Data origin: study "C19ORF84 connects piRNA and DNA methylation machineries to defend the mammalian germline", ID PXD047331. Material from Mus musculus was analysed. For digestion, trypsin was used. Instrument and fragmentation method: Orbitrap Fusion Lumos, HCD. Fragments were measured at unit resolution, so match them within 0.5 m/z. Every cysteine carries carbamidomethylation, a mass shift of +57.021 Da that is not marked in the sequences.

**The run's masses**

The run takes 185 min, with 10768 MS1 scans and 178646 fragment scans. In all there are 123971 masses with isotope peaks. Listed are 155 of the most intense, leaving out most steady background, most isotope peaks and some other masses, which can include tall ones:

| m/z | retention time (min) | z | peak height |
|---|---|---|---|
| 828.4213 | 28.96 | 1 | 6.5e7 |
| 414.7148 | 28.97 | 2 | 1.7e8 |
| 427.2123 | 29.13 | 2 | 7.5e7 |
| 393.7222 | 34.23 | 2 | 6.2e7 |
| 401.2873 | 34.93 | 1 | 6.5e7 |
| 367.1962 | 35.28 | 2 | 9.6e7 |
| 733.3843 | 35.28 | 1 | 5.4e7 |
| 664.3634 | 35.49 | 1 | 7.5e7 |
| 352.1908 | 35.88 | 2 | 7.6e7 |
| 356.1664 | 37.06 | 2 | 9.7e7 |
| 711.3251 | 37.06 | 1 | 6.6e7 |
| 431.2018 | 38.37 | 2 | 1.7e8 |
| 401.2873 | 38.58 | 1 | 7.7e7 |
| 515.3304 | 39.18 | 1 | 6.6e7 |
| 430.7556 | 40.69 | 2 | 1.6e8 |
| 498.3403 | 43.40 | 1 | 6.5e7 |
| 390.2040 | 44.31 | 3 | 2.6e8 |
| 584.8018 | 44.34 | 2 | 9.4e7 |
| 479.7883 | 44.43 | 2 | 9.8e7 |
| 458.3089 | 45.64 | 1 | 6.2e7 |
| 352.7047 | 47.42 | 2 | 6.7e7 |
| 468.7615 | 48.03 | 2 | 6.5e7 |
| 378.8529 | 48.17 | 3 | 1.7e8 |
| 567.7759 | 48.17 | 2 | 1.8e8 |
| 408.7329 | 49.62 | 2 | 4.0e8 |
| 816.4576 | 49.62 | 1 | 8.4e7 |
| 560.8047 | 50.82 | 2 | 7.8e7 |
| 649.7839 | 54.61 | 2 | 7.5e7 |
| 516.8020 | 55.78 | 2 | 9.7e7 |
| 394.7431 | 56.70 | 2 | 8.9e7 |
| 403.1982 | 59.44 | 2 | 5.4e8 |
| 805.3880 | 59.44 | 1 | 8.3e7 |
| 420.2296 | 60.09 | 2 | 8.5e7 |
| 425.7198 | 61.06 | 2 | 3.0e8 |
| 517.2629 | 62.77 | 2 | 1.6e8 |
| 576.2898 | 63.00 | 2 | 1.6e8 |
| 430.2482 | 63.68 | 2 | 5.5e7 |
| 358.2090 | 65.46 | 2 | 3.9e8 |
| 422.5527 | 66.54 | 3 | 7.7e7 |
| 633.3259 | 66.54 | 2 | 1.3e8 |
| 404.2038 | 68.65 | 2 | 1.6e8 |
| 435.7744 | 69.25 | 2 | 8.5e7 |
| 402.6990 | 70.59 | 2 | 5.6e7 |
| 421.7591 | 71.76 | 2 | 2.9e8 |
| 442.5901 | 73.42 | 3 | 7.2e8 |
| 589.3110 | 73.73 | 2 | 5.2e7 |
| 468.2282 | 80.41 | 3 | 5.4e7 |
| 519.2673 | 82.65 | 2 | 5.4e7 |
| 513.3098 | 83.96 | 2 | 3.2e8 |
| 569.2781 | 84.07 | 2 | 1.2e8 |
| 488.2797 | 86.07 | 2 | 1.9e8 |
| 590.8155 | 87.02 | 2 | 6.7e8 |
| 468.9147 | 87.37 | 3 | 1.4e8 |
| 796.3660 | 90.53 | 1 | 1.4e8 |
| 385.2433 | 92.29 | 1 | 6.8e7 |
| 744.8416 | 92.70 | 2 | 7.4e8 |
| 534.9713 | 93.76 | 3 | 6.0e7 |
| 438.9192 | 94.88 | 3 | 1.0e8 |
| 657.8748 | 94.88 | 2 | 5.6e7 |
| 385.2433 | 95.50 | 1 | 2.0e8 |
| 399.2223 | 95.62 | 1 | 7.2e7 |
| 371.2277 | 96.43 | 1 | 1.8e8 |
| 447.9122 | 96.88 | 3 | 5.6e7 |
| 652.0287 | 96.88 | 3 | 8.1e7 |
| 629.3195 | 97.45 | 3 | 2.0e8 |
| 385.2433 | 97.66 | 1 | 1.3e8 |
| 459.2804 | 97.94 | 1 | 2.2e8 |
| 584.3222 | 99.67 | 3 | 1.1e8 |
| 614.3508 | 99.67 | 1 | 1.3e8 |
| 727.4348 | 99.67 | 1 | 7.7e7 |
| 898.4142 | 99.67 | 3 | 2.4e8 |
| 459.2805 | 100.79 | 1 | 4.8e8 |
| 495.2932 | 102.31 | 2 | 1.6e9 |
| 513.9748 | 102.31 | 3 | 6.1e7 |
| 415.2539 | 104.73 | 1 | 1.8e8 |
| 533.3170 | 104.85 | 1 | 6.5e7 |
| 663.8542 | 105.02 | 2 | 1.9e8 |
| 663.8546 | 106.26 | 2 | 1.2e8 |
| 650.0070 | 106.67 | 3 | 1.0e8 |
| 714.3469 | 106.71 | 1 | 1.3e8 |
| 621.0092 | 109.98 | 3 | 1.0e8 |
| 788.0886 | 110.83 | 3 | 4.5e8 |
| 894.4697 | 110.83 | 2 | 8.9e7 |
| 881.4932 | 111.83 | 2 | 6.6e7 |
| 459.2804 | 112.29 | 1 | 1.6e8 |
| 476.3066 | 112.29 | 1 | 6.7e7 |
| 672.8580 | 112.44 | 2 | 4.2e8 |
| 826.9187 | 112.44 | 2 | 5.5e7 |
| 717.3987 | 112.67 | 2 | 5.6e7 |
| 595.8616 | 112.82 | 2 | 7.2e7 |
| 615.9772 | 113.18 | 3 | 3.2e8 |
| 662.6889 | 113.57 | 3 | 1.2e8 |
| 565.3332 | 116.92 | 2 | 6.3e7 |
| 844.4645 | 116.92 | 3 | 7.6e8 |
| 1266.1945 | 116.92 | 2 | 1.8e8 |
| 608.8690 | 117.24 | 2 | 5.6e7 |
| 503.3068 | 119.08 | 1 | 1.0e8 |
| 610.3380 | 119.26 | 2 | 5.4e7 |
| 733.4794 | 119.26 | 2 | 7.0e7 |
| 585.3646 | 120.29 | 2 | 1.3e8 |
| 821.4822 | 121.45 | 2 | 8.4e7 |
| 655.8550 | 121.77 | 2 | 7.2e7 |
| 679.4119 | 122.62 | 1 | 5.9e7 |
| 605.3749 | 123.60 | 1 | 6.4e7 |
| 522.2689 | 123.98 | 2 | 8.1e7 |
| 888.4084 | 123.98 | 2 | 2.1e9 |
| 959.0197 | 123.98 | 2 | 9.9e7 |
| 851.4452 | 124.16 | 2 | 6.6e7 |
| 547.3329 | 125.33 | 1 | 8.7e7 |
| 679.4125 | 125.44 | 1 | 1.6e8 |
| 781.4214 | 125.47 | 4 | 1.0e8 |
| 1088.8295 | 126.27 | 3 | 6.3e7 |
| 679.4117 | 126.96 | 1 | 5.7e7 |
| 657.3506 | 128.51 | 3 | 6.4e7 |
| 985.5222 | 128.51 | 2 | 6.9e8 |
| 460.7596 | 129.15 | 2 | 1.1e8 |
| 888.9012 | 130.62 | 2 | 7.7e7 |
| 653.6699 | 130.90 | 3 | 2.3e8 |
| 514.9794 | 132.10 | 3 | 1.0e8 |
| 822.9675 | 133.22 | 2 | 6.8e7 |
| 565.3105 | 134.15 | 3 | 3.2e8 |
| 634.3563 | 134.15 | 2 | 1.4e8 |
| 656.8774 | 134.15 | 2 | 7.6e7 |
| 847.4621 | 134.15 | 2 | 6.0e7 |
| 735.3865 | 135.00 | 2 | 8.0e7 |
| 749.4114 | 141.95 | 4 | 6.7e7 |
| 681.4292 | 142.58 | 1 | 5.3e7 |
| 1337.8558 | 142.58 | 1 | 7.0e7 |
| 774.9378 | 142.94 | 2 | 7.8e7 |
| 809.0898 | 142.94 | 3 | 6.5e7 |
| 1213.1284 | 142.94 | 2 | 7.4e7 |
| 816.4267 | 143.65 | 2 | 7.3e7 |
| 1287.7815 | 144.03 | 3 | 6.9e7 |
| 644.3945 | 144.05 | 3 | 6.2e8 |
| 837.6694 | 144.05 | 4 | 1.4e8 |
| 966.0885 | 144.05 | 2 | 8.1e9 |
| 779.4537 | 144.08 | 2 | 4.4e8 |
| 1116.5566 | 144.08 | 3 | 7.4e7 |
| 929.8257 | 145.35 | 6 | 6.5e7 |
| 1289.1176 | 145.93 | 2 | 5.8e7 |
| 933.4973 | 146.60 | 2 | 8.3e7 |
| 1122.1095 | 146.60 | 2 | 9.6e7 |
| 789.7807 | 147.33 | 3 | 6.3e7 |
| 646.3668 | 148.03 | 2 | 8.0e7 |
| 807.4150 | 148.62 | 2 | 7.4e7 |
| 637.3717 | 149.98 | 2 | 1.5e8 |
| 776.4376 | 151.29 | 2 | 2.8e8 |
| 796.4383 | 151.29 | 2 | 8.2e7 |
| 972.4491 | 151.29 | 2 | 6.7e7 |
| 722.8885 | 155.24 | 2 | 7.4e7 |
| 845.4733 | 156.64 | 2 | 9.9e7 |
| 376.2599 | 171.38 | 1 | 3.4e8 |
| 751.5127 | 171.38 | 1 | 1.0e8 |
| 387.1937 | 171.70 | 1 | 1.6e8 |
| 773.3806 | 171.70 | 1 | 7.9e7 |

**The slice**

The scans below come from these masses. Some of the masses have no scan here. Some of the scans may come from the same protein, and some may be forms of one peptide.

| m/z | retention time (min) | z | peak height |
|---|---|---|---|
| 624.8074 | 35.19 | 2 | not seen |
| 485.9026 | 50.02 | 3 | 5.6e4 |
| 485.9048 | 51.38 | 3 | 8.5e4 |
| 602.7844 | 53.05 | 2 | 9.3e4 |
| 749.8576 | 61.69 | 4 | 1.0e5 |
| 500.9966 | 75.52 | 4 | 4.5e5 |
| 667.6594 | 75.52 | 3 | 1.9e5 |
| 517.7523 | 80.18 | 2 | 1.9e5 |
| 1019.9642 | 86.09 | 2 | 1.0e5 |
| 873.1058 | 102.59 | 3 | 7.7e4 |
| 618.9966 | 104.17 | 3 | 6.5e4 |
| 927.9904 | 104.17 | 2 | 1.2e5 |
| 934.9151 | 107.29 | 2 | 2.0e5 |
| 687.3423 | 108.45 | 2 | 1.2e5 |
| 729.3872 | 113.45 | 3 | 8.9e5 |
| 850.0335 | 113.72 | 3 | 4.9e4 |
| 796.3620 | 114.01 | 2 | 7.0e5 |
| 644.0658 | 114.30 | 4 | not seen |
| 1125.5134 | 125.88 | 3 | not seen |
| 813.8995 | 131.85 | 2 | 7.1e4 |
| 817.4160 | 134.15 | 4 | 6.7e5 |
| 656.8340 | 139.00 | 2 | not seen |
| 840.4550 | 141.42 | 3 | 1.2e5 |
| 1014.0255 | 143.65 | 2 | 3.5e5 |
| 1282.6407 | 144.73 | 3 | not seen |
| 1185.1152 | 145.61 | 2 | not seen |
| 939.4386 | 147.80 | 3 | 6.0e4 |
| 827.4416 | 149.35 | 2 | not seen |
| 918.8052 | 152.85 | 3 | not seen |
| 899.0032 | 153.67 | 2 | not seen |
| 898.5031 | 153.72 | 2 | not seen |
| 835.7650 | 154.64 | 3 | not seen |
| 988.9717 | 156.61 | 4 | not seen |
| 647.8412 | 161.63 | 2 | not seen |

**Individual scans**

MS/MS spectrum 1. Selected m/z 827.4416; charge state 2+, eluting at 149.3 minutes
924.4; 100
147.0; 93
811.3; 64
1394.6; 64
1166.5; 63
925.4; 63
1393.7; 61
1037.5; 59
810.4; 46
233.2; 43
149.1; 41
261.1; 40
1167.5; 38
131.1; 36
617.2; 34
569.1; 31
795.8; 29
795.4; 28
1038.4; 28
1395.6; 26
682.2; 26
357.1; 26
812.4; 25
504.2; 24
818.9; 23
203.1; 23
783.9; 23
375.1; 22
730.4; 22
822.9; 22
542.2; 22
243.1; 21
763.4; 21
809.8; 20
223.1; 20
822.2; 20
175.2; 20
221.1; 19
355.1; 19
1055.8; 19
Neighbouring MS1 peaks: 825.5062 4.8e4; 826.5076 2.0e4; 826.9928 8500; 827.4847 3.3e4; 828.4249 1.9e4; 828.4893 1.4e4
Assignments: 175.2 [y1]; 569.1 [y4]; 682.2 [y5]; 811.3 [y6]; 924.4 [y7]; 1037.5 [y8]; 1166.5 [y9]; 1393.7 [y12]; 261.1 [b2]; 375.1 [b4]; 617.2 [b6]; 730.4 [b7]; 243.1 [b2-H2O]; 357.1 [b4-H2O]; 233.2 [a2]; 812.4 [y6 13C]; 925.4 [y7 13C]; 1038.4 [y8 13C]; 1167.5 [y9 13C]; 1394.6 [y12 13C]
Assignment: IFGGLEIIELACYR [high, 99%]
From: Lysocardiolipin acyltransferase 1 (Lclat1, Q3UN02)

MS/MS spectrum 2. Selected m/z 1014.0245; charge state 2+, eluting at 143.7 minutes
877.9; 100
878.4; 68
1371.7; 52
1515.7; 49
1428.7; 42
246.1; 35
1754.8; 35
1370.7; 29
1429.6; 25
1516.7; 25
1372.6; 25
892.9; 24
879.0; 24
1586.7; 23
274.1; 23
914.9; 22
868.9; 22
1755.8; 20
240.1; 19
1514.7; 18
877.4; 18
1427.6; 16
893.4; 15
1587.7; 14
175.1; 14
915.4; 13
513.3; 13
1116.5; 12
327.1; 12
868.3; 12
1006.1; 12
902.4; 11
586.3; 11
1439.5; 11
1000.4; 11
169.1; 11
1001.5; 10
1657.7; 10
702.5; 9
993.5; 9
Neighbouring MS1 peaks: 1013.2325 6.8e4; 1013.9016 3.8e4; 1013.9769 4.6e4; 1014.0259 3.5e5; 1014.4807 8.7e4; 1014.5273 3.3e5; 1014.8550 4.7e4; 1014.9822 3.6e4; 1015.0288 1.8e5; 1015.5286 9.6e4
Assignments: 175.1 [y1]; 1000.4 [y8]; 1370.7 [y12]; 1427.6 [y13]; 1514.7 [y14]; 877.9 [y17 2+]; 274.1 [b2]; 513.3 [b5]; 246.1 [a2]
Assignment: CLPAASGPGTDVSLWNILR [fairly high, 90%]
From: Oxysterol-binding protein (Osbpl7, A2A716)

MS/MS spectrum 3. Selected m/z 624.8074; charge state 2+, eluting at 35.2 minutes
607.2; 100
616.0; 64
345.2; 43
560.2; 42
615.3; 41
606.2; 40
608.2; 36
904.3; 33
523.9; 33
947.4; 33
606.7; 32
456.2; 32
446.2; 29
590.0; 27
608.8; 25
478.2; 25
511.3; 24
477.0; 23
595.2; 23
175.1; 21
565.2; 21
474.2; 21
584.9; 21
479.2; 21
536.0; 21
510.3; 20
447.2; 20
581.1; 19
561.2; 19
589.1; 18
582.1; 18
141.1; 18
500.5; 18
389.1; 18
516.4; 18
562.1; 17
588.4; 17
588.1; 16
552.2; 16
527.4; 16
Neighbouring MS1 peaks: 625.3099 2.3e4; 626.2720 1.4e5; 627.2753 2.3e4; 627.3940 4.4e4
Assignments: 345.2 [y3]; 947.4 [y9]; 474.2 [y9 2+]; 523.9 [y10 2+]; 389.1 [b4]; 446.2 [b5]; 904.3 [b9]; 175.1 [a2]; 616.0 [prec-H2O 2+]
Assignment: SDVSGDSKQPTK [high, 98%]
From: p21-activated protein kinase-interacting protein 1 (Pak1ip1, Q9DCE5)

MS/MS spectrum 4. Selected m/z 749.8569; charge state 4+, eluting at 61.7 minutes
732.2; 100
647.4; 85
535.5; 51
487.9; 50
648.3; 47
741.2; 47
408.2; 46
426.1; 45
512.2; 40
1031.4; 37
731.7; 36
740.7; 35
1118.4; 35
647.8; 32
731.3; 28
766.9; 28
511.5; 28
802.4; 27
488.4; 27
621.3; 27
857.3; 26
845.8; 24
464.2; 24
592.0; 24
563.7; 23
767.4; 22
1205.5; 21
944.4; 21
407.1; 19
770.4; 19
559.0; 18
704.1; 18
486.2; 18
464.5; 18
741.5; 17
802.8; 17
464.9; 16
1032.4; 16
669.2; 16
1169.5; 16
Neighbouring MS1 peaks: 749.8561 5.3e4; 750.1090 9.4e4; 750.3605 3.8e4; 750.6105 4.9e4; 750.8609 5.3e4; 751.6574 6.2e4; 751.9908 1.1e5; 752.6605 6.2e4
Assignments: 408.2 [y4]; 669.2 [y7]; 770.4 [y8]; 857.3 [y9]; 944.4 [y10]; 1031.4 [y11]; 1118.4 [y12]; 1205.5 [y13]; 647.4 [b13 2+]; 731.7 [b15 2+]; 766.9 [b16 2+]; 802.4 [b17 2+]; 535.5 [b17 3+]; 845.8 [b18 2+]; 1032.4 [y11 13C]
Assignment: HYGIKPETGAAPAPAAASTSSSSSTSSSSSSK [fairly high, 90%]
From: Homeobox protein Hox-D9 (Hoxd9, P28357)

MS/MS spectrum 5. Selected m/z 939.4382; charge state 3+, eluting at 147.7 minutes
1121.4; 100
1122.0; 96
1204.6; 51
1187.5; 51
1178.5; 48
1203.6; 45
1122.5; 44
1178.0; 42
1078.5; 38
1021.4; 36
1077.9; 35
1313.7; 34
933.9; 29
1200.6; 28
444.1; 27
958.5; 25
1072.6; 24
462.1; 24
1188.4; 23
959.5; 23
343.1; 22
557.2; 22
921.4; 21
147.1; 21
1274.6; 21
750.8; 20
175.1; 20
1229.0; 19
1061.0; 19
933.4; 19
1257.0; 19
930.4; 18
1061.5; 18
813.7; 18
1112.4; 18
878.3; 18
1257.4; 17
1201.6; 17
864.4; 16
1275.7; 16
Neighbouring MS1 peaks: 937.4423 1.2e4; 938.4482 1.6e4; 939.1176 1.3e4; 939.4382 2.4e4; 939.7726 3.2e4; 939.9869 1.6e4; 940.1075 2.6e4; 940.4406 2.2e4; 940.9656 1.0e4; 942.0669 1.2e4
Assignments: 175.1 [y1]; 864.4 [y8]; 1187.5 [y11]; 750.8 [y14 2+]; 1021.4 [y18 2+]; 1077.9 [y19 2+]; 1121.4 [y20 2+]; 1178.5 [y21 2+]; 1229.0 [y22 2+]; 1257.0 [y23 2+]; 462.1 [b5]; 930.4 [y17-H2O 2+]; 343.1 [b4-H2O]; 444.1 [b5-H2O]; 557.2 [b6-H2O]; 921.4 [b9-H2O]; 1112.4 [y10-H2O or y20-H2O 2+]; 933.9 [prec-H2O 3+]; 1188.4 [y11 13C]
Assignment: (ac)-SSSGTLSNYYVDSLIGHEGDEVFAAR [fairly high, 90%]
From: Homeobox protein Hox-D9 (Hoxd9, P28357)

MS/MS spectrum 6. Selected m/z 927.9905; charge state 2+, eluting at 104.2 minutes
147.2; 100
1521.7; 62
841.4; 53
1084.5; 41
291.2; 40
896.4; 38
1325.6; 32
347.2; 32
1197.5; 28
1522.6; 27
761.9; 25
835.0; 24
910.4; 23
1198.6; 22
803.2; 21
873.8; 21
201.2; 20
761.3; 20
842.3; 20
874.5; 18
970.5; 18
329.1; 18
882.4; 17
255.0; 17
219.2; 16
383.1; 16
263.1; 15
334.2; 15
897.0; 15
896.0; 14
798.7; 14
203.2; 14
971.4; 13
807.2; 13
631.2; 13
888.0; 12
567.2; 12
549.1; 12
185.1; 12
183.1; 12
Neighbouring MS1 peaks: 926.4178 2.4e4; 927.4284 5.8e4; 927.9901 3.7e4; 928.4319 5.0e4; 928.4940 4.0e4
Assignments: 631.2 [y5]; 841.4 [y7]; 970.5 [y8]; 1084.5 [y9]; 1197.5 [y10]; 1325.6 [y11]; 1521.7 [y13]; 761.9 [y13 2+]; 835.0 [y14 2+]; 334.2 [b3]; 842.3 [y7 13C]; 971.4 [y8 13C]; 1198.6 [y10 13C]; 1522.6 [y13 13C]
Assignment: VSM(ox)PVQLNEPLNTLQR [high, 99%]
From: Oxysterol-binding protein (Osbpl7, A2A716)

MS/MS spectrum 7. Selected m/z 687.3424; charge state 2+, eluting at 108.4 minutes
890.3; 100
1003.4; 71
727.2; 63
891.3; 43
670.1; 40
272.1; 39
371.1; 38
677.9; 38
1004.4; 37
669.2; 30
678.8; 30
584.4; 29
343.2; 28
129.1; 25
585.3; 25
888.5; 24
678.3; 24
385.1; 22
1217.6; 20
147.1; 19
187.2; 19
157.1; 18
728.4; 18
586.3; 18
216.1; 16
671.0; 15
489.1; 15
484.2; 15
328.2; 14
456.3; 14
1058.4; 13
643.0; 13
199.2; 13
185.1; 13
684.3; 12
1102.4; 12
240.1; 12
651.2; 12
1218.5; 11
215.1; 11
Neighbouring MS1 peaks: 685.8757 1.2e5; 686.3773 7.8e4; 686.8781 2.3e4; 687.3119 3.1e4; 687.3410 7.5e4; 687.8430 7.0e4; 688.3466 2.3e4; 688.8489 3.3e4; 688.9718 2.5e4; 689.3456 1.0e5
Assignments: 147.1 [y1]; 670.1 [y5]; 727.2 [y6]; 890.3 [y7]; 1003.4 [y8]; 1102.4 [y9]; 1217.6 [y10]; 157.1 [b2]; 272.1 [b3]; 371.1 [b4]; 484.2 [b5]; 343.2 [a4]; 456.3 [a5]; 129.1 [a2 or y1-H2O]; 677.9 [prec-H2O 2+]; 671.0 [y5 13C]; 728.4 [y6 13C]; 891.3 [y7 13C]; 1004.4 [y8 13C]; 1218.5 [y10 13C]
Assignment: GVDVLYGYCSLK [high, 99%]
From: Zinc finger CCCH-type antiviral protein 1-like (Zc3hav1l, Q8BFR1)

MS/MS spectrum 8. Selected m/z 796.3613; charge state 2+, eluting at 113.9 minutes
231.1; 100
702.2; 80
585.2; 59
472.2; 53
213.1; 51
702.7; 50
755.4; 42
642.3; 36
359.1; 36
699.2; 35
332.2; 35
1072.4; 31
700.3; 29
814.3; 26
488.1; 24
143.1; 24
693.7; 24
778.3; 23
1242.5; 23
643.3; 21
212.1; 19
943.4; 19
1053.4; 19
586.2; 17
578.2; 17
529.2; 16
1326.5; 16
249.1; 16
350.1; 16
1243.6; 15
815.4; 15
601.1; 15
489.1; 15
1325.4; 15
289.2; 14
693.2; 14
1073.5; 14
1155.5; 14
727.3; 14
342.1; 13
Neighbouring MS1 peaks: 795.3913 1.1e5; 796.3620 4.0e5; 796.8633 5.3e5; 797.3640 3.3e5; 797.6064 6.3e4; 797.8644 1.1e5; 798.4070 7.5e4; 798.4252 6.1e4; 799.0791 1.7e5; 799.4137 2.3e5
Assignments: 249.1 [y2]; 350.1 [y3]; 529.2 [b5]; 642.3 [b6]; 755.4 [b7]; 1242.5 [b11]; 1325.4 [b12-H2O]; 1326.5 [b12-NH3]; 143.1 [a2]; 727.3 [a7]; 1243.6 [b11 13C]
Assignment: GIPNM(ox)LLNDEETET [fairly high, 90%]
From: Multifunctional methyltransferase subunit TRM112-like protein (Trmt112, Q9DCG9)

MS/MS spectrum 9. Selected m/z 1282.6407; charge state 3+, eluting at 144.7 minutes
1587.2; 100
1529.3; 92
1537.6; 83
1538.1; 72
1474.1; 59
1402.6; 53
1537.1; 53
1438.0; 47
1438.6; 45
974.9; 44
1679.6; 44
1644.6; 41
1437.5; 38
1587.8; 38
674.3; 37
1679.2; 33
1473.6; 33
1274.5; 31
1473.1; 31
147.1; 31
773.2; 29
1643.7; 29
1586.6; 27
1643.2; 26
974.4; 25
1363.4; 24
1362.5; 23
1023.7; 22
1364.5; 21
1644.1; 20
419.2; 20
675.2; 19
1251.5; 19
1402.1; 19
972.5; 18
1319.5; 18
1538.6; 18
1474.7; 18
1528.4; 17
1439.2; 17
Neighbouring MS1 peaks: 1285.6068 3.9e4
Assignments: 974.4 [y16 2+]; 1023.7 [y17 2+]; 1402.6 [y24 2+]; 1438.0 [y25 2+]; 1473.6 [y26 2+]; 1537.6 [y27 2+]; 1587.2 [y28 2+]; 1643.7 [y29 2+]; 1679.2 [y30 2+]; 419.2 [b3]; 674.3 [b6]; 773.2 [b7]; 972.5 [b9]; 1319.5 [b25 2+]; 1528.4 [y27-H2O 2+]; 675.2 [b6 13C]
Assignment: VEW(kyn)AALVQAADTLNLAEVPKEPTEGYEHDETFLR [low, 40%]; anything else [low, 60%]
From: Multifunctional methyltransferase subunit TRM112-like protein (Trmt112, Q9DCG9), if the peptide is right

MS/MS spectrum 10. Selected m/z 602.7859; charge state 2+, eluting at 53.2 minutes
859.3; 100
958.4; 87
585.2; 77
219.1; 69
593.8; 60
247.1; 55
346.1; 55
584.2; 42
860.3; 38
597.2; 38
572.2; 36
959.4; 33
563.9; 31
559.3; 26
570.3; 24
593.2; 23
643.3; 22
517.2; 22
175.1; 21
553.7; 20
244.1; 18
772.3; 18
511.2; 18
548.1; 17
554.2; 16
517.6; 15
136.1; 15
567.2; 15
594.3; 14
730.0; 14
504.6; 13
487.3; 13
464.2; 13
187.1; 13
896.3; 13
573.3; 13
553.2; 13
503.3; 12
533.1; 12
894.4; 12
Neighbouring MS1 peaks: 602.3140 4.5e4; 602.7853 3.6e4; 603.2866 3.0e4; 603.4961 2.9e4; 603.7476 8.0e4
Assignments: 175.1 [y1]; 572.2 [y5]; 643.3 [y6]; 772.3 [y7]; 859.3 [y8]; 958.4 [y9]; 247.1 [b2]; 346.1 [b3]; 554.2 [y5-H2O]; 219.1 [a2]; 593.8 [prec-H2O 2+]; 573.3 [y5 13C]; 860.3 [y8 13C]; 959.4 [y9 13C]
Assignment: M(ox)VVSEAPDGQR [high, 99%]
From: Oxysterol-binding protein (Osbpl7, A2A716)

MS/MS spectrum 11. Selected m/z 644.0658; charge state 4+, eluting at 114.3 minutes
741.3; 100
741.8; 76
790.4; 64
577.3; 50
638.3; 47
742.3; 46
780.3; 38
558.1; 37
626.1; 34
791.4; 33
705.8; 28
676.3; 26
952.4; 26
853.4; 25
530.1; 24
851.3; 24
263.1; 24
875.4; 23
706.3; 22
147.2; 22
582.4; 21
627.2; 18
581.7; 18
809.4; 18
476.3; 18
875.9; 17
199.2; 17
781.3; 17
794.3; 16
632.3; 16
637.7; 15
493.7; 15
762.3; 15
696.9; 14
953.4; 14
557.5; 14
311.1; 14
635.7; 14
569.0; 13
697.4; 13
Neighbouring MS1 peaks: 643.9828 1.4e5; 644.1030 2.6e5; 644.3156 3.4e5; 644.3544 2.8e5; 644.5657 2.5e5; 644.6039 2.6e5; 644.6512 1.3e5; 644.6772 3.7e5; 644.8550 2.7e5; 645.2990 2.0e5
Assignments: 147.2 [y1]; 780.3 [y7]; 851.3 [y8]; 952.4 [y9]; 632.3 [y12 2+]; 875.4 [y16 2+]; 263.1 [b2]; 705.8 [b12 2+]; 676.3 [y6-NH3]; 762.3 [y7-H2O or b13 2+]; 781.3 [y7 13C]; 953.4 [y9 13C]
Assignment: DM(ox)VSFEVPDHHVLVTASNDGFIK [fairly high, 90%]
From: p21-activated protein kinase-interacting protein 1 (Pak1ip1, Q9DCE5)

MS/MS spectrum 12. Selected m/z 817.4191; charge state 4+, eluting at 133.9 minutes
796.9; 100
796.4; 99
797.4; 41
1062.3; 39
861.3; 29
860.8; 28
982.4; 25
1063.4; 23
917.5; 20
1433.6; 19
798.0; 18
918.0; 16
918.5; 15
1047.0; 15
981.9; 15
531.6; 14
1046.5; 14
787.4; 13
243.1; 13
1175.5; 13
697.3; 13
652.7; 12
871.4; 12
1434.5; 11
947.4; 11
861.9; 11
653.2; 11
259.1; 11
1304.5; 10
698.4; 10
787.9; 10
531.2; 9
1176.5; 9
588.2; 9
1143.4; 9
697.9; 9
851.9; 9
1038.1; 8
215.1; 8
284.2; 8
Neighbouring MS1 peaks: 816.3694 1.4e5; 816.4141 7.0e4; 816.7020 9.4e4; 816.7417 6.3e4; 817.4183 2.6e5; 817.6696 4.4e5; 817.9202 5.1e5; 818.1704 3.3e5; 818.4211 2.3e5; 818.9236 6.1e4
Assignments: 284.2 [y2]; 871.4 [y7]; 697.3 [y12 2+]; 796.9 [y14 2+]; 531.2 [y14 3+]; 861.3 [y15 2+]; 917.5 [y16 2+]; 982.4 [y17 2+]; 1047.0 [y18 2+]; 947.4 [b9]; 1062.3 [b10]; 1175.5 [b11]; 588.2 [b11 2+]; 1304.5 [b12]; 652.7 [b12 2+]; 1433.6 [b13]; 787.4 [y14-H2O 2+]; 851.9 [y15-H2O 2+]; 1063.4 [b10 13C]; 1176.5 [b11 13C]; 1434.5 [b13 13C]
Assignment: YPM(ox)ALGNLADLEELEPTPGRPDPLTLYHK [fairly high, 90%]
From: Menin (Men1, O88559)

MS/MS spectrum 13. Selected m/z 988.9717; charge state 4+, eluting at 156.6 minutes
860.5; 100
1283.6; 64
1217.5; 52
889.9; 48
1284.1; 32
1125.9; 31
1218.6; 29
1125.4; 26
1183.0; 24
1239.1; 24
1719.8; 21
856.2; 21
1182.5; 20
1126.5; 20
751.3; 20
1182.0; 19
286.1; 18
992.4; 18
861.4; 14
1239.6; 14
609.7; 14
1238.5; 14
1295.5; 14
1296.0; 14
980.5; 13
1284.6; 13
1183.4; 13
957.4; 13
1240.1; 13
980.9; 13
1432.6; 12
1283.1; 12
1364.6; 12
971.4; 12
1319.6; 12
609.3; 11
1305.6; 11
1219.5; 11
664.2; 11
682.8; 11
Assignments: 1217.5 [y11]; 609.3 [y11 2+]; 1364.6 [y12]; 682.8 [y12 2+]; 1125.9 [b18 2+]; 1182.5 [b19 2+]; 1238.5 [b20 2+]; 1295.5 [b21 2+]; 1283.6 [b10-H2O or y32-H2O 3+]; 1218.6 [y11 13C]
Assignment: SHFEDM(ox)IDYFCAIHEPLQLLIFPEGTDLTENNK [low, 60%]; anything else [low, 40%]
From: Lysocardiolipin acyltransferase 1 (Lclat1, Q3UN02), if the peptide is right

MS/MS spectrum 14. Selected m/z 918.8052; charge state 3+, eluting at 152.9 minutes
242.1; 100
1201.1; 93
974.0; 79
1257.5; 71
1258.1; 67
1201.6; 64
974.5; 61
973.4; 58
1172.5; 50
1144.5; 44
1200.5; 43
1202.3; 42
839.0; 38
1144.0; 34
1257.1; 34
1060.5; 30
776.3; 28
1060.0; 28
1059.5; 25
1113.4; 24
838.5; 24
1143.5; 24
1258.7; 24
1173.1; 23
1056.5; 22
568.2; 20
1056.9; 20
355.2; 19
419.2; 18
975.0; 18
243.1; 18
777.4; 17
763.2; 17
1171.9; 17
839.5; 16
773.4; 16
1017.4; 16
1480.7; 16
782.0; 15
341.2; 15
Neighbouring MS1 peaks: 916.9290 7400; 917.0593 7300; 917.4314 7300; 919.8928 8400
Assignments: 419.2 [y3]; 773.4 [y6]; 974.0 [y16 2+]; 1060.0 [y18 2+]; 1144.0 [y20 2+]; 1172.5 [y21 2+]; 782.0 [y21 3+]; 1201.1 [y22 2+]; 1257.5 [y23 2+]; 838.5 [y23 3+]; 242.1 [b2]; 355.2 [b3]; 1017.4 [y8 or b11-NH3]
Assignment: LQLGGPAGDPQQIDAYLEDLLKEDR [fairly high, 90%]
From: MORC family CW-type zinc finger protein 1 (Morc1, Q9WVL5)

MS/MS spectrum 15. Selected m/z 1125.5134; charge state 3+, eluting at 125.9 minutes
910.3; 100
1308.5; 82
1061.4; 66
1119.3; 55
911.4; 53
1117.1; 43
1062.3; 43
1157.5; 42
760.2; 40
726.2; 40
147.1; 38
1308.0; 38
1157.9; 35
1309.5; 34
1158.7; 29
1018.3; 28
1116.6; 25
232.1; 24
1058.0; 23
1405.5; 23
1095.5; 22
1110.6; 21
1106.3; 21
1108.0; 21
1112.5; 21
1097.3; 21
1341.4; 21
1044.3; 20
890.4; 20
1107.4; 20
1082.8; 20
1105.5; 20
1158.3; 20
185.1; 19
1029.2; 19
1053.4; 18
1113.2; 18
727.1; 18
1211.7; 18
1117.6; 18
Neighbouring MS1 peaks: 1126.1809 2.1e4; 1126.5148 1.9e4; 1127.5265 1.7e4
Assignments: 232.1 [y2]; 726.2 [y8]; 910.3 [y10]; 1157.5 [y31 2+]; 1308.5 [y34 2+]; 760.2 [b6]; 1061.4 [b9]; 1029.2 [b25 2+]; 1058.0 [b26 2+]; 1097.3 [b27-H2O 2+]; 1106.3 [y12 or b27 2+]; 1119.3 [prec-H2O 3+]; 727.1 [y8 13C]; 911.4 [y10 13C]; 1062.3 [b9 13C]
Assignment: SWM(ox)EPLPGFPGGAGGGGGSGGGGGGGPGPVPSPGGPAN(deam)GR [low, 50%]; anything else [low, 50%]
From: Homeobox protein Hox-D9 (Hoxd9, P28357), if the peptide is right

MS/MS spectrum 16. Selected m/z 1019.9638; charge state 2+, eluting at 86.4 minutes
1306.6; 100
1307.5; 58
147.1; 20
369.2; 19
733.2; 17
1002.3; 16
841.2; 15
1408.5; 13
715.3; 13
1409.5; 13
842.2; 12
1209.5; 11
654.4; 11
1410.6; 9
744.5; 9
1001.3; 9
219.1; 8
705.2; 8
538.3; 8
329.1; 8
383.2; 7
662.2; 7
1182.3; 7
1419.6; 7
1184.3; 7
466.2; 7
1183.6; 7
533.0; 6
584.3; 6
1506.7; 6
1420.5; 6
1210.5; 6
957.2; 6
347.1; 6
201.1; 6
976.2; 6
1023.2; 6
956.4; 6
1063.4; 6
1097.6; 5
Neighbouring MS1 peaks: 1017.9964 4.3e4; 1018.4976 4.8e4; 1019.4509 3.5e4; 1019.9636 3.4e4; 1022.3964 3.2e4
Assignments: 147.1 [y1]; 584.3 [y5]; 744.5 [y6]; 841.2 [y7]; 1209.5 [y11]; 1306.6 [y12]; 1419.6 [y13]; 1506.7 [y14]; 533.0 [b6]; 733.2 [b8]; 715.3 [b8-H2O]; 705.2 [a8]; 1210.5 [y11 13C]; 1307.5 [y12 13C]; 1420.5 [y13 13C]
Assignment: AAN(deam)GM(ox)ASLPPAAEPCPDQPK [fairly high, 85%]; anything else [very low, 15%]
From: p21-activated protein kinase-interacting protein 1 (Pak1ip1, Q9DCE5)

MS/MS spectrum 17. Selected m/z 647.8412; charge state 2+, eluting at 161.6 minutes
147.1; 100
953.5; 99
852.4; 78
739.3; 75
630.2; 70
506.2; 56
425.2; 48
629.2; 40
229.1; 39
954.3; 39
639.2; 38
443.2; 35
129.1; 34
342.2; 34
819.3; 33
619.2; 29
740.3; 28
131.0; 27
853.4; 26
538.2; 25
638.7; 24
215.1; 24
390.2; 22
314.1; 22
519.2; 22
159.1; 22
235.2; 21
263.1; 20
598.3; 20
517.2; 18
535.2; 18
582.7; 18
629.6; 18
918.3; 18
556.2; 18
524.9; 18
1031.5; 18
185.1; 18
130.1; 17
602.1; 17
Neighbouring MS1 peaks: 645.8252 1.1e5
Assignments: 147.1 [y1]; 739.3 [y6]; 852.4 [y7]; 953.5 [y8]; 229.1 [b2]; 342.2 [b3]; 443.2 [b4]; 556.2 [b5]; 129.1 [y1-H2O]; 524.9 [y9-H2O 2+]; 425.2 [b4-H2O]; 538.2 [b5-H2O]; 314.1 [a3]; 639.2 [prec-H2O 2+]; 740.3 [y6 13C]; 853.4 [y7 13C]; 954.3 [y8 13C]
Assignment: (ac)-ADLTLCAFLTK [high, 99%]
From: Zinc finger CCCH-type antiviral protein 1-like (Zc3hav1l, Q8BFR1)

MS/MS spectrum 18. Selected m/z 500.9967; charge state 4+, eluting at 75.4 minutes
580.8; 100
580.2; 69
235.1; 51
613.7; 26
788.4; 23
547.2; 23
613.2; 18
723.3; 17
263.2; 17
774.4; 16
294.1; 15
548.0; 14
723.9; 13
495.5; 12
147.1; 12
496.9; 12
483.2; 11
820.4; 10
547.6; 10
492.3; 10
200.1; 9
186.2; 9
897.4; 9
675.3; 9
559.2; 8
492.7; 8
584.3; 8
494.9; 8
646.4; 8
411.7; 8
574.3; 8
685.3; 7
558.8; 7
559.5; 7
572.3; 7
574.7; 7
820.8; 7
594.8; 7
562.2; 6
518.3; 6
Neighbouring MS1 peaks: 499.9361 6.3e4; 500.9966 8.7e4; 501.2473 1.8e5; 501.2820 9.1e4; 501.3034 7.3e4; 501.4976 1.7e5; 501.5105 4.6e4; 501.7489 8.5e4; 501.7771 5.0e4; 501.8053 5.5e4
Assignments: 147.1 [y1]; 294.1 [y2]; 572.3 [y4]; 685.3 [y5]; 411.7 [y6 2+]; 820.4 [y14 2+]; 547.6 [y14 3+]; 580.8 [y15 3+]; 263.2 [b2]; 483.2 [b9 2+]; 235.1 [a2]
Assignment: YVVSGSKDETIHIYDM(ox)K [high, 99%]
From: p21-activated protein kinase-interacting protein 1 (Pak1ip1, Q9DCE5)

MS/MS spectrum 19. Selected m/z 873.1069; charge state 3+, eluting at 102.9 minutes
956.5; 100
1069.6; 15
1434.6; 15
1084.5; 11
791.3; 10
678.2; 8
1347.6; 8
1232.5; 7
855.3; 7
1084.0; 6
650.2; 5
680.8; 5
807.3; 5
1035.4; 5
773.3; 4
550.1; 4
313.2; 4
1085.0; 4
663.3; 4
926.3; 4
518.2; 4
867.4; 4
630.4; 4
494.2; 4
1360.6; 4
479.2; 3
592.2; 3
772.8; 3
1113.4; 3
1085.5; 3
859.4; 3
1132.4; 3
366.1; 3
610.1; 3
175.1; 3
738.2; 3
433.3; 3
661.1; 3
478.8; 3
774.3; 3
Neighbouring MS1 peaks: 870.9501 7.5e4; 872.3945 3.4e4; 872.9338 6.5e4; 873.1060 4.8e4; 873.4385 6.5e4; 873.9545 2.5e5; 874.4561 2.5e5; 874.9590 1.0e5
Assignments: 175.1 [y1]; 518.2 [y9 2+]; 1360.6 [y12]; 680.8 [y12 2+]; 738.2 [y13 2+]; 1084.5 [y19 2+]; 773.3 [b7]; 678.2 [b12 2+]; 366.1 [y3-NH3]; 479.2 [y4-NH3]; 1132.4 [y10-NH3]; 433.3 [b4-H2O]; 774.3 [b7 13C]
Assignment: QPPQPPQQQLDPNNPAANWIHAR [fairly high, 90%]
From: Homeobox protein Hox-D9 (Hoxd9, P28357)

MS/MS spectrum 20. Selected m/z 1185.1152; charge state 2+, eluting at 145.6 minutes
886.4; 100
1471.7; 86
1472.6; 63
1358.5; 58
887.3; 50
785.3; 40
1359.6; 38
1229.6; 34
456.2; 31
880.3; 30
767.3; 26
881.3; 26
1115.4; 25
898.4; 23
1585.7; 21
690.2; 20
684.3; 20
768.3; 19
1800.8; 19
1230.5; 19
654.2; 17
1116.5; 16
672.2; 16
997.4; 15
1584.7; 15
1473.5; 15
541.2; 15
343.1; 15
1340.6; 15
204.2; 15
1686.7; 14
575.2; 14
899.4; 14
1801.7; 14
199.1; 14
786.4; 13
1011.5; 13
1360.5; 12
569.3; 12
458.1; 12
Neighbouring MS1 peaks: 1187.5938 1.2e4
Assignments: 204.2 [y2]; 575.2 [y5]; 690.2 [y6]; 886.4 [y8]; 1115.4 [y10]; 1229.6 [y11]; 1358.5 [y12]; 1471.7 [y13]; 1584.7 [y14]; 1800.8 [y16]; 456.2 [b4]; 569.3 [b5]; 684.3 [b6]; 785.3 [b7]; 898.4 [b8]; 1011.5 [b9]; 672.2 [y6-H2O]; 997.4 [y9-NH3]; 1340.6 [y12-H2O]; 767.3 [b7-H2O]; 880.3 [b8-H2O]; 199.1 [a2]; 541.2 [a5]; 786.4 [b7 13C]; 887.3 [y8 13C]; 899.4 [b8 13C]; 1116.5 [y10 13C]; 1230.5 [y11 13C]; 1359.6 [y12 13C]; 1472.6 [y13 13C]; 1801.7 [y16 13C]
Assignment: LINDLDTIIENTQPVDELEGK [fairly high, 90%]
From: Serine protease FAM111A (Fam111a, Q9D2L9)

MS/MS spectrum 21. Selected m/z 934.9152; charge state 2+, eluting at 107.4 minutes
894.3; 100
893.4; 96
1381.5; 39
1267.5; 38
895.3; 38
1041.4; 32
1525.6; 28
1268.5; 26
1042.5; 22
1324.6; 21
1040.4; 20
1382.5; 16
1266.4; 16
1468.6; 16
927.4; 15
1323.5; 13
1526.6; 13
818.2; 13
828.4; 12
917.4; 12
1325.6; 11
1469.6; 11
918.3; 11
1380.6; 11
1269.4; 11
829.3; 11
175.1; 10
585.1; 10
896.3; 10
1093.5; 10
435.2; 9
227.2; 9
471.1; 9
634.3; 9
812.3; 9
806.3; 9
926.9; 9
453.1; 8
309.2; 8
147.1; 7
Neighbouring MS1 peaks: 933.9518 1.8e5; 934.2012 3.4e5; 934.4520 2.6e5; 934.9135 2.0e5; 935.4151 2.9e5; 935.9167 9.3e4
Assignments: 175.1 [y1]; 435.2 [y3]; 893.4 [y7]; 1040.4 [y8]; 1266.4 [y10]; 634.3 [y10 2+]; 1323.5 [y11]; 1380.6 [y12]; 471.1 [b5-H2O]; 585.1 [b7-H2O]; 812.3 [b9-NH3]; 926.9 [prec-NH3 2+]
Assignment: ESQGSGGPEFPCNSFLR [high, 99%]
From: Homeobox protein Hox-D9 (Hoxd9, P28357)

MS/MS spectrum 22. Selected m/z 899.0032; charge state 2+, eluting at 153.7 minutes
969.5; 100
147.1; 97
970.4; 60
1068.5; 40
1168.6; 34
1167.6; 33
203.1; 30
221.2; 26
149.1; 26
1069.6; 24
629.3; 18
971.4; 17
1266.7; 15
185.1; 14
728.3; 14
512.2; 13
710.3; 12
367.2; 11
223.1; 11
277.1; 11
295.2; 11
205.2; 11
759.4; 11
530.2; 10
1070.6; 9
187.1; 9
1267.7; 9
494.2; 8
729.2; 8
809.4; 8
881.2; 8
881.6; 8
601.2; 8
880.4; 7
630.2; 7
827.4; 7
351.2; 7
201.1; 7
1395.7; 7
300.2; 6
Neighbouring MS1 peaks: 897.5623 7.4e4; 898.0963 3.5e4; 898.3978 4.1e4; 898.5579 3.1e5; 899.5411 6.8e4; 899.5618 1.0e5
Assignments: 759.4 [y6]; 969.5 [y8]; 1068.5 [y9]; 1167.6 [y10]; 1266.7 [y11]; 1395.7 [y12]; 187.1 [b2]; 300.2 [b3]; 530.2 [b5]; 629.3 [b6]; 728.3 [b7]; 827.4 [b8]; 512.2 [b5-H2O]; 710.3 [b7-H2O]; 809.4 [b8-H2O]; 601.2 [a6]; 630.2 [b6 13C]; 729.2 [b7 13C]; 970.4 [y8 13C]; 1069.6 [y9 13C]; 1267.7 [y11 13C]
Assignment: EGLTEVVVPIPSWLTR selected as M+1 [high, 99%]
From: MORC family CW-type zinc finger protein 1 (Morc1, Q9WVL5)

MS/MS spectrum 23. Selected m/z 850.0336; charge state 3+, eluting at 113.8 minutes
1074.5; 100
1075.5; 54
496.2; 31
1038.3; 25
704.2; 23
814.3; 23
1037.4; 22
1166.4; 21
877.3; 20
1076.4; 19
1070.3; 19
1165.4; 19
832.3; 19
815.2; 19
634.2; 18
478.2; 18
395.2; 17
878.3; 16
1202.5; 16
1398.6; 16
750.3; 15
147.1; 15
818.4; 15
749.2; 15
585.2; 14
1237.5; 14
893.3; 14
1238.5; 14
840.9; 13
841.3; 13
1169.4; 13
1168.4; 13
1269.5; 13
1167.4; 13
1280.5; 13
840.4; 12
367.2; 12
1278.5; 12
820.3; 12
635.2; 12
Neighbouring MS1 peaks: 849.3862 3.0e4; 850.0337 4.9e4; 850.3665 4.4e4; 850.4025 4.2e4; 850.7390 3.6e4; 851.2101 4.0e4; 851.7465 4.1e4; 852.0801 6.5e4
Assignments: 749.2 [y8]; 893.3 [y10]; 1278.5 [y15]; 704.2 [y17 2+]; 1070.3 [b10]; 1269.5 [b13]; 1398.6 [b14]; 1074.5 [y13-H2O]; 1037.4 [y24-H2O 2+]; 814.3 [a8]; 1075.5 [y13-H2O 13C]
Assignment: DGPWDAEAEVAAGEGAGAGSGGGATACR selected as M+1 [medium, 75%]; anything else [very low, 25%]
From: Zinc finger CCCH-type antiviral protein 1-like (Zc3hav1l, Q8BFR1), if the peptide is right

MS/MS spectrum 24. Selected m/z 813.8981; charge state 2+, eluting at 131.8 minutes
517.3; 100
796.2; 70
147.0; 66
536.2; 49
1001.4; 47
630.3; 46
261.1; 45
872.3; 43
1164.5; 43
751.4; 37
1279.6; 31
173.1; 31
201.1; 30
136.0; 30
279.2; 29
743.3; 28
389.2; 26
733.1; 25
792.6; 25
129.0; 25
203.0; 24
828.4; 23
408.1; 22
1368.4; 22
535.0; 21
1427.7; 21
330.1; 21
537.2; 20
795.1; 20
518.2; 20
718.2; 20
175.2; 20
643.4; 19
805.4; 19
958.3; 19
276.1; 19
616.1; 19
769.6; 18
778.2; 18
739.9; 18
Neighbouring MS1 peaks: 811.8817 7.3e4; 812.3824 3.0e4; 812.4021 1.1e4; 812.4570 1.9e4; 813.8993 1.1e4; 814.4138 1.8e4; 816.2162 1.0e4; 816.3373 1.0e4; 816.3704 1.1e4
Assignments: 147.0 [y1]; 517.3 [y5]; 630.3 [y6]; 743.3 [y7]; 872.3 [y8]; 1001.4 [y9]; 1164.5 [y10]; 1279.6 [y11]; 201.1 [b2]; 129.0 [y1-H2O]; 330.1 [b3-H2O]; 173.1 [a2]; 136.0 [immonium Y]; 518.2 [y5 13C]
Assignment: VTFDYEELLPTGDK [high, 99%]
From: Serine protease FAM111A (Fam111a, Q9D2L9)

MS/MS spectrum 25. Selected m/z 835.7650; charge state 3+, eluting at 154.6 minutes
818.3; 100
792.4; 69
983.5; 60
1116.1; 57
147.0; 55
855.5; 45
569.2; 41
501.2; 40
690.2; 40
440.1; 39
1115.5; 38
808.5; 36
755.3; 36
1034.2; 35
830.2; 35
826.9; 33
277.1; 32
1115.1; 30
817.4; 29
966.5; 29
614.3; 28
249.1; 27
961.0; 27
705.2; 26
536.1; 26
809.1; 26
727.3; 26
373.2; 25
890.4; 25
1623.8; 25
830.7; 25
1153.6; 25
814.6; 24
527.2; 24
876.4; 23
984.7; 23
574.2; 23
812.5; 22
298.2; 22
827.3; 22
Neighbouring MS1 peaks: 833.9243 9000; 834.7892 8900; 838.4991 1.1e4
Assignments: 147.0 [y1]; 373.2 [y3]; 501.2 [y4]; 614.3 [y5]; 727.3 [y6]; 855.5 [y7]; 983.5 [y8]; 1153.6 [y10]; 876.4 [y15 2+]; 1115.5 [y18 2+]; 277.1 [b2]; 440.1 [b3]; 569.2 [b4]; 755.3 [b5]; 705.2 [b11 2+]; 966.5 [y8-NH3]; 249.1 [a2]; 984.7 [y8 13C]
Assignment: M(ox)EYEWKPDEQGLQQILQLLK [high, 99%]
From: Transportin-1 (Tnpo1, Q8BFY9)

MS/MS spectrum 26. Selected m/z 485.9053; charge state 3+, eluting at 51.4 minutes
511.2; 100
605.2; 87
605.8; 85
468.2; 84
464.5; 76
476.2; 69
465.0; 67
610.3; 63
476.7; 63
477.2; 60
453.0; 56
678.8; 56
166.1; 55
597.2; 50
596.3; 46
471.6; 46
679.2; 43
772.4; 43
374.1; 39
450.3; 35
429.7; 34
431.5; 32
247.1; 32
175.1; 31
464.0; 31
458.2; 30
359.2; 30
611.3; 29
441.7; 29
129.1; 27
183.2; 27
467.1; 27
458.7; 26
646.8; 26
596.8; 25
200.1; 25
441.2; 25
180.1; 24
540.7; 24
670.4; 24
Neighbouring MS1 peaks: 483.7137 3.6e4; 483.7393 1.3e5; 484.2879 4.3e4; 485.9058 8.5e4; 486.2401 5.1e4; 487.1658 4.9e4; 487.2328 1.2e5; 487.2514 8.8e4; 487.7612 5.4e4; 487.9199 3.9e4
Assignments: 175.1 [y1]; 374.1 [y3]; 511.2 [y4]; 610.3 [y5]; 476.2 [y8 2+]; 540.7 [y9 2+]; 605.2 [y10 2+]; 678.8 [y11 2+]; 453.0 [y11 3+]; 247.1 [b2]; 611.3 [y5 13C]
Assignment: VM(ox)EENNIVHQAR [high, 99%]
From: Oxysterol-binding protein (Osbpl7, A2A716)

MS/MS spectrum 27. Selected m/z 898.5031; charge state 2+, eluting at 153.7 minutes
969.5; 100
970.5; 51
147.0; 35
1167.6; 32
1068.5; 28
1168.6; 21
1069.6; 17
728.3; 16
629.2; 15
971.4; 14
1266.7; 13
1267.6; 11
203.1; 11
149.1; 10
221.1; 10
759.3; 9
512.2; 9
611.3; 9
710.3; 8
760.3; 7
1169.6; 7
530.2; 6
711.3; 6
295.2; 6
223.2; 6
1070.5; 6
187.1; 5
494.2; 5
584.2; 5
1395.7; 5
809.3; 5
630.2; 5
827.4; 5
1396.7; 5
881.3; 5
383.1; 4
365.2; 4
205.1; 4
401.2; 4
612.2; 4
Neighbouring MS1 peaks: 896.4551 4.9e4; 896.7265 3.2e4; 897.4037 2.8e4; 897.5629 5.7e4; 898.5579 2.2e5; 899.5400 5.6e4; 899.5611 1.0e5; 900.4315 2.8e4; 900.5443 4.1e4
Assignments: 759.3 [y6]; 969.5 [y8]; 1068.5 [y9]; 1167.6 [y10]; 584.2 [y10 2+]; 1266.7 [y11]; 1395.7 [y12]; 187.1 [b2]; 401.2 [b4]; 530.2 [b5]; 629.2 [b6]; 728.3 [b7]; 827.4 [b8]; 383.1 [b4-H2O]; 512.2 [b5-H2O]; 611.3 [b6-H2O]; 710.3 [b7-H2O]; 809.3 [b8-H2O]; 630.2 [b6 13C]; 970.5 [y8 13C]; 1069.6 [y9 13C]; 1168.6 [y10 13C]; 1267.6 [y11 13C]; 1396.7 [y12 13C]
Assignment: EGLTEVVVPIPSWLTR [fairly high, 90%]
From: MORC family CW-type zinc finger protein 1 (Morc1, Q9WVL5)

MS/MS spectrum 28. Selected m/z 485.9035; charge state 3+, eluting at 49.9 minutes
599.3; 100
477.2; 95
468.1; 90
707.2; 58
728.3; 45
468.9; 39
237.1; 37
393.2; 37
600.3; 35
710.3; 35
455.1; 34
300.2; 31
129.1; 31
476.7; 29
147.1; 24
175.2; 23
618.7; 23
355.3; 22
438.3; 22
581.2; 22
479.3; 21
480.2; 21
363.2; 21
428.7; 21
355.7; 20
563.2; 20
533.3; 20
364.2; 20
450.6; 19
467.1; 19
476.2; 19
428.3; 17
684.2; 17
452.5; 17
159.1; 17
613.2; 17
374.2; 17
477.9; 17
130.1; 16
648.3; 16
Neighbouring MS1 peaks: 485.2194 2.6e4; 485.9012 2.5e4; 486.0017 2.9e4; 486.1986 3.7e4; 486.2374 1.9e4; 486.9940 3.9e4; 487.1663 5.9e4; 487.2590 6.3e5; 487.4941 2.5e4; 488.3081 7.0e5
Assignments: 147.1 [y1]; 159.1 [y3 2+]; 374.2 [y4]; 479.3 [y9 2+]; 728.3 [b7]; 477.2 [b9 2+]; 129.1 [y1-H2O]; 393.2 [b4-H2O]; 428.7 [b8 2+ or y8 2+]; 581.2 [b6-H2O or y6-H2O]; 599.3 [y6 or b6]
Assignment: DHSASTEQPQGLGK selected as M+1 [high, 99%]
From: Zinc finger CCCH-type antiviral protein 1-like (Zc3hav1l, Q8BFR1)

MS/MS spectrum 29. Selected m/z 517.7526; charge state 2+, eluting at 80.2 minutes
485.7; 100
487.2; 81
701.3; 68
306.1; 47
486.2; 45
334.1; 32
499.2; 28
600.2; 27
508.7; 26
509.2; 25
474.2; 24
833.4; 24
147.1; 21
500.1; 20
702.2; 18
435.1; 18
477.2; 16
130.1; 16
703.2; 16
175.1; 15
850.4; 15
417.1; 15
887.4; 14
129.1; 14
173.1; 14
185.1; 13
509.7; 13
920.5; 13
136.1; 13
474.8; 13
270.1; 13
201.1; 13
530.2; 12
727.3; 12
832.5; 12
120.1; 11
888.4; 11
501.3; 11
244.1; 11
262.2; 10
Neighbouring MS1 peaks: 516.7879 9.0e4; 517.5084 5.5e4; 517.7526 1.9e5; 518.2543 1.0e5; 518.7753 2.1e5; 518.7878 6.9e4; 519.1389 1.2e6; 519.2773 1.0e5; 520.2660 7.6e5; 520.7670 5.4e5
Assignments: 147.1 [y1]; 262.2 [y2]; 487.2 [y4]; 600.2 [y5]; 701.3 [y6]; 887.4 [y7]; 334.1 [b2]; 435.1 [b3]; 129.1 [y1-H2O]; 130.1 [y1-NH3]; 417.1 [b3-H2O]; 530.2 [b4-H2O]; 120.1 [a1]; 306.1 [a2]; 244.1 [y2-H2O or y4 2+]; 508.7 [prec-H2O 2+]; 702.2 [y6 13C]
Assignment: M(ox)WTLPQDK [high, 99%]
From: p21-activated protein kinase-interacting protein 1 (Pak1ip1, Q9DCE5)

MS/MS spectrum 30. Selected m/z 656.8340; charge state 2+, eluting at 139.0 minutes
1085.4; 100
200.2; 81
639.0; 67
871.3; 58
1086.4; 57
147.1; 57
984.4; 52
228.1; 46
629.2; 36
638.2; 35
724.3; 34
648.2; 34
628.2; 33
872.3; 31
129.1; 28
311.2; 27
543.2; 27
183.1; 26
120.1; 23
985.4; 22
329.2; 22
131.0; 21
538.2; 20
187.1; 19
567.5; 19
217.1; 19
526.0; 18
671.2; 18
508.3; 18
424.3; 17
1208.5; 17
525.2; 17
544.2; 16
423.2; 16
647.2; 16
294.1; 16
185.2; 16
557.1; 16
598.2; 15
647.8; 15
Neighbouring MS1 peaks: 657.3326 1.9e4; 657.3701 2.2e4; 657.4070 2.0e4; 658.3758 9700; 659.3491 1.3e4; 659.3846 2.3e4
Assignments: 147.1 [y1]; 294.1 [y2]; 423.2 [y3]; 538.2 [y4]; 724.3 [y5]; 871.3 [y6]; 984.4 [y7]; 1085.4 [y8]; 543.2 [y8 2+]; 228.1 [b2]; 329.2 [b3]; 129.1 [y1-H2O]; 311.2 [b3-H2O]; 424.3 [b4-H2O]; 200.2 [a2]; 648.2 [prec-H2O 2+]; 120.1 [immonium F]; 872.3 [y6 13C]; 985.4 [y7 13C]; 1086.4 [y8 13C]
Assignment: NLTLFWDEFK [high, 99%]
From: MORC family CW-type zinc finger protein 1 (Morc1, Q9WVL5)

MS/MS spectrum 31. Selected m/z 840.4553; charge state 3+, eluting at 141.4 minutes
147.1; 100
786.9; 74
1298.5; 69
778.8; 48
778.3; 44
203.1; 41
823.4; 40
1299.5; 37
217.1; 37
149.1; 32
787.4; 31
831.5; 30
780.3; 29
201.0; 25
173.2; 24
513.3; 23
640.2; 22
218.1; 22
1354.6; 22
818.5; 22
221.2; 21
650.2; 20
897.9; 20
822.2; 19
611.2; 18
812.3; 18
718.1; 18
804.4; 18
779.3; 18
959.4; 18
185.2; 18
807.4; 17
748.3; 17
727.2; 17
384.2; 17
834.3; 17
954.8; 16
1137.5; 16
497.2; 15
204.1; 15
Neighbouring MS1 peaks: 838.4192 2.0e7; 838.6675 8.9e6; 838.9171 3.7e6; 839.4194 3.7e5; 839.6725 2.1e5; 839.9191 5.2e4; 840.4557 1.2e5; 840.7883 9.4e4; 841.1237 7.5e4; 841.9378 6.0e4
Assignments: 147.1 [y1]; 959.4 [y8]; 1298.5 [y11]; 897.9 [y16 2+]; 954.8 [y17 2+]; 201.0 [b2]; 611.2 [b13 2+]; 831.5 [b17 2+]; 173.2 [a2]; 804.4 [y14-NH3 2+ or y14-H2O 2+]; 834.3 [prec-H2O 3+]; 1299.5 [y11 13C]
Assignment: SLLGAGIIGIVNIPLETM(ox)EPSHNK [medium, 80%]; anything else [very low, 20%]
From: MORC family CW-type zinc finger protein 1 (Morc1, Q9WVL5), if the peptide is right

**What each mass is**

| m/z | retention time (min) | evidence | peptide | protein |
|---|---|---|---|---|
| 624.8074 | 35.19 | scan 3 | SDVSGDSKQPTK | Pak1ip1 |
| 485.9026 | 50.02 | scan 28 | DHSASTEQPQGLGK selected as M+1 | Zc3hav1l |
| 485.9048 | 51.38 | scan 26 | VM(ox)EENNIVHQAR | Osbpl7 |
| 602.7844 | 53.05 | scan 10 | M(ox)VVSEAPDGQR | Osbpl7 |
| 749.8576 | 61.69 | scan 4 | HYGIKPETGAAPAPAAASTSSSSSTSSSSSSK | Hoxd9 |
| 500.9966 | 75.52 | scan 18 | YVVSGSKDETIHIYDM(ox)K | Pak1ip1 |
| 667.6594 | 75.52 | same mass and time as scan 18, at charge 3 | YVVSGSKDETIHIYDM(ox)K | Pak1ip1 |
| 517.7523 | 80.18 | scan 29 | M(ox)WTLPQDK | Pak1ip1 |
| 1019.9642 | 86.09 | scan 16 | AAN(deam)GM(ox)ASLPPAAEPCPDQPK | Pak1ip1 |
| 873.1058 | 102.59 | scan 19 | QPPQPPQQQLDPNNPAANWIHAR | Hoxd9 |
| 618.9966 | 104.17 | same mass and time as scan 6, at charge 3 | VSM(ox)PVQLNEPLNTLQR | Osbpl7 |
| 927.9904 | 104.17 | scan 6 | VSM(ox)PVQLNEPLNTLQR | Osbpl7 |
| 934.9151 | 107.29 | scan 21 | ESQGSGGPEFPCNSFLR | Hoxd9 |
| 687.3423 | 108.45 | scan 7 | GVDVLYGYCSLK | Zc3hav1l |
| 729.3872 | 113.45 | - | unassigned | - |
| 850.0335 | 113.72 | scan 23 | DGPWDAEAEVAAGEGAGAGSGGGATACR selected as M+1 (uncertain) | Zc3hav1l, if the peptide is right |
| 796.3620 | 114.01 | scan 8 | GIPNM(ox)LLNDEETET | Trmt112 |
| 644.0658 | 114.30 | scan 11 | DM(ox)VSFEVPDHHVLVTASNDGFIK | Pak1ip1 |
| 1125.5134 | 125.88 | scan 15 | SWM(ox)EPLPGFPGGAGGGGGSGGGGGGGPGPVPSPGGPAN(deam)GR (uncertain) | Hoxd9, if the peptide is right |
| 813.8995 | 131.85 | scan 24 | VTFDYEELLPTGDK | Fam111a |
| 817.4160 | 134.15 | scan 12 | YPM(ox)ALGNLADLEELEPTPGRPDPLTLYHK | Men1 |
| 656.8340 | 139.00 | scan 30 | NLTLFWDEFK | Morc1 |
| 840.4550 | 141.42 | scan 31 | SLLGAGIIGIVNIPLETM(ox)EPSHNK (uncertain) | Morc1, if the peptide is right |
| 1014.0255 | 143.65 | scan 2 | CLPAASGPGTDVSLWNILR | Osbpl7 |
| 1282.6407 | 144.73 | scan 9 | VEW(kyn)AALVQAADTLNLAEVPKEPTEGYEHDETFLR (only a guess) | Trmt112, if the peptide is right |
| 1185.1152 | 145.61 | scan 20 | LINDLDTIIENTQPVDELEGK | Fam111a |
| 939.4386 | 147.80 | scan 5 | (ac)-SSSGTLSNYYVDSLIGHEGDEVFAAR | Hoxd9 |
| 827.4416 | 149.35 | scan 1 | IFGGLEIIELACYR | Lclat1 |
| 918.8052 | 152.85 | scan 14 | LQLGGPAGDPQQIDAYLEDLLKEDR | Morc1 |
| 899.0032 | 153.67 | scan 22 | EGLTEVVVPIPSWLTR selected as M+1 | Morc1 |
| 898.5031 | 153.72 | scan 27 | EGLTEVVVPIPSWLTR | Morc1 |
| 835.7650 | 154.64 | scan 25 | M(ox)EYEWKPDEQGLQQILQLLK | Tnpo1 |
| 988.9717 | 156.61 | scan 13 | SHFEDM(ox)IDYFCAIHEPLQLLIFPEGTDLTENNK (uncertain) | Lclat1, if the peptide is right |
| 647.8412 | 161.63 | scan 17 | (ac)-ADLTLCAFLTK | Zc3hav1l |

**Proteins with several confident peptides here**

- Scans 2, 6, 10 and 26: 4 peptides of Oxysterol-binding protein (Osbpl7, A2A716). These scans cover residues 335-345, 461-479, 489-504 and 788-799 of its 837 residues.
- Scans 3, 11, 16, 18 and 29: 5 peptides of p21-activated protein kinase-interacting protein 1 (Pak1ip1, Q9DCE5). These scans cover residues 54-70, 250-280, 306-325 and 347-358 of its 382 residues.
- Scans 4, 5, 19 and 21: 4 peptides of Homeobox protein Hox-D9 (Hoxd9, P28357). These scans cover residues 2-27, 146-177, 186-202 and 248-270 of its 339 residues. Scan 15 may belong here too.
- Scans 7, 17 and 28: 3 peptides of Zinc finger CCCH-type antiviral protein 1-like (Zc3hav1l, Q8BFR1). These scans cover residues 2-12, 179-190 and 259-272 of its 296 residues. Scan 23 may belong here too.
- Scans 14, 22, 27 and 30: 3 peptides of MORC family CW-type zinc finger protein 1 (Morc1, Q9WVL5). These scans cover residues 136-151, 446-455 and 913-937 of its 950 residues. Scan 31 may belong here too.
- Scans 20 and 24: 2 peptides of Serine protease FAM111A (Fam111a, Q9D2L9). These scans cover residues 237-257 and 408-421 of its 613 residues.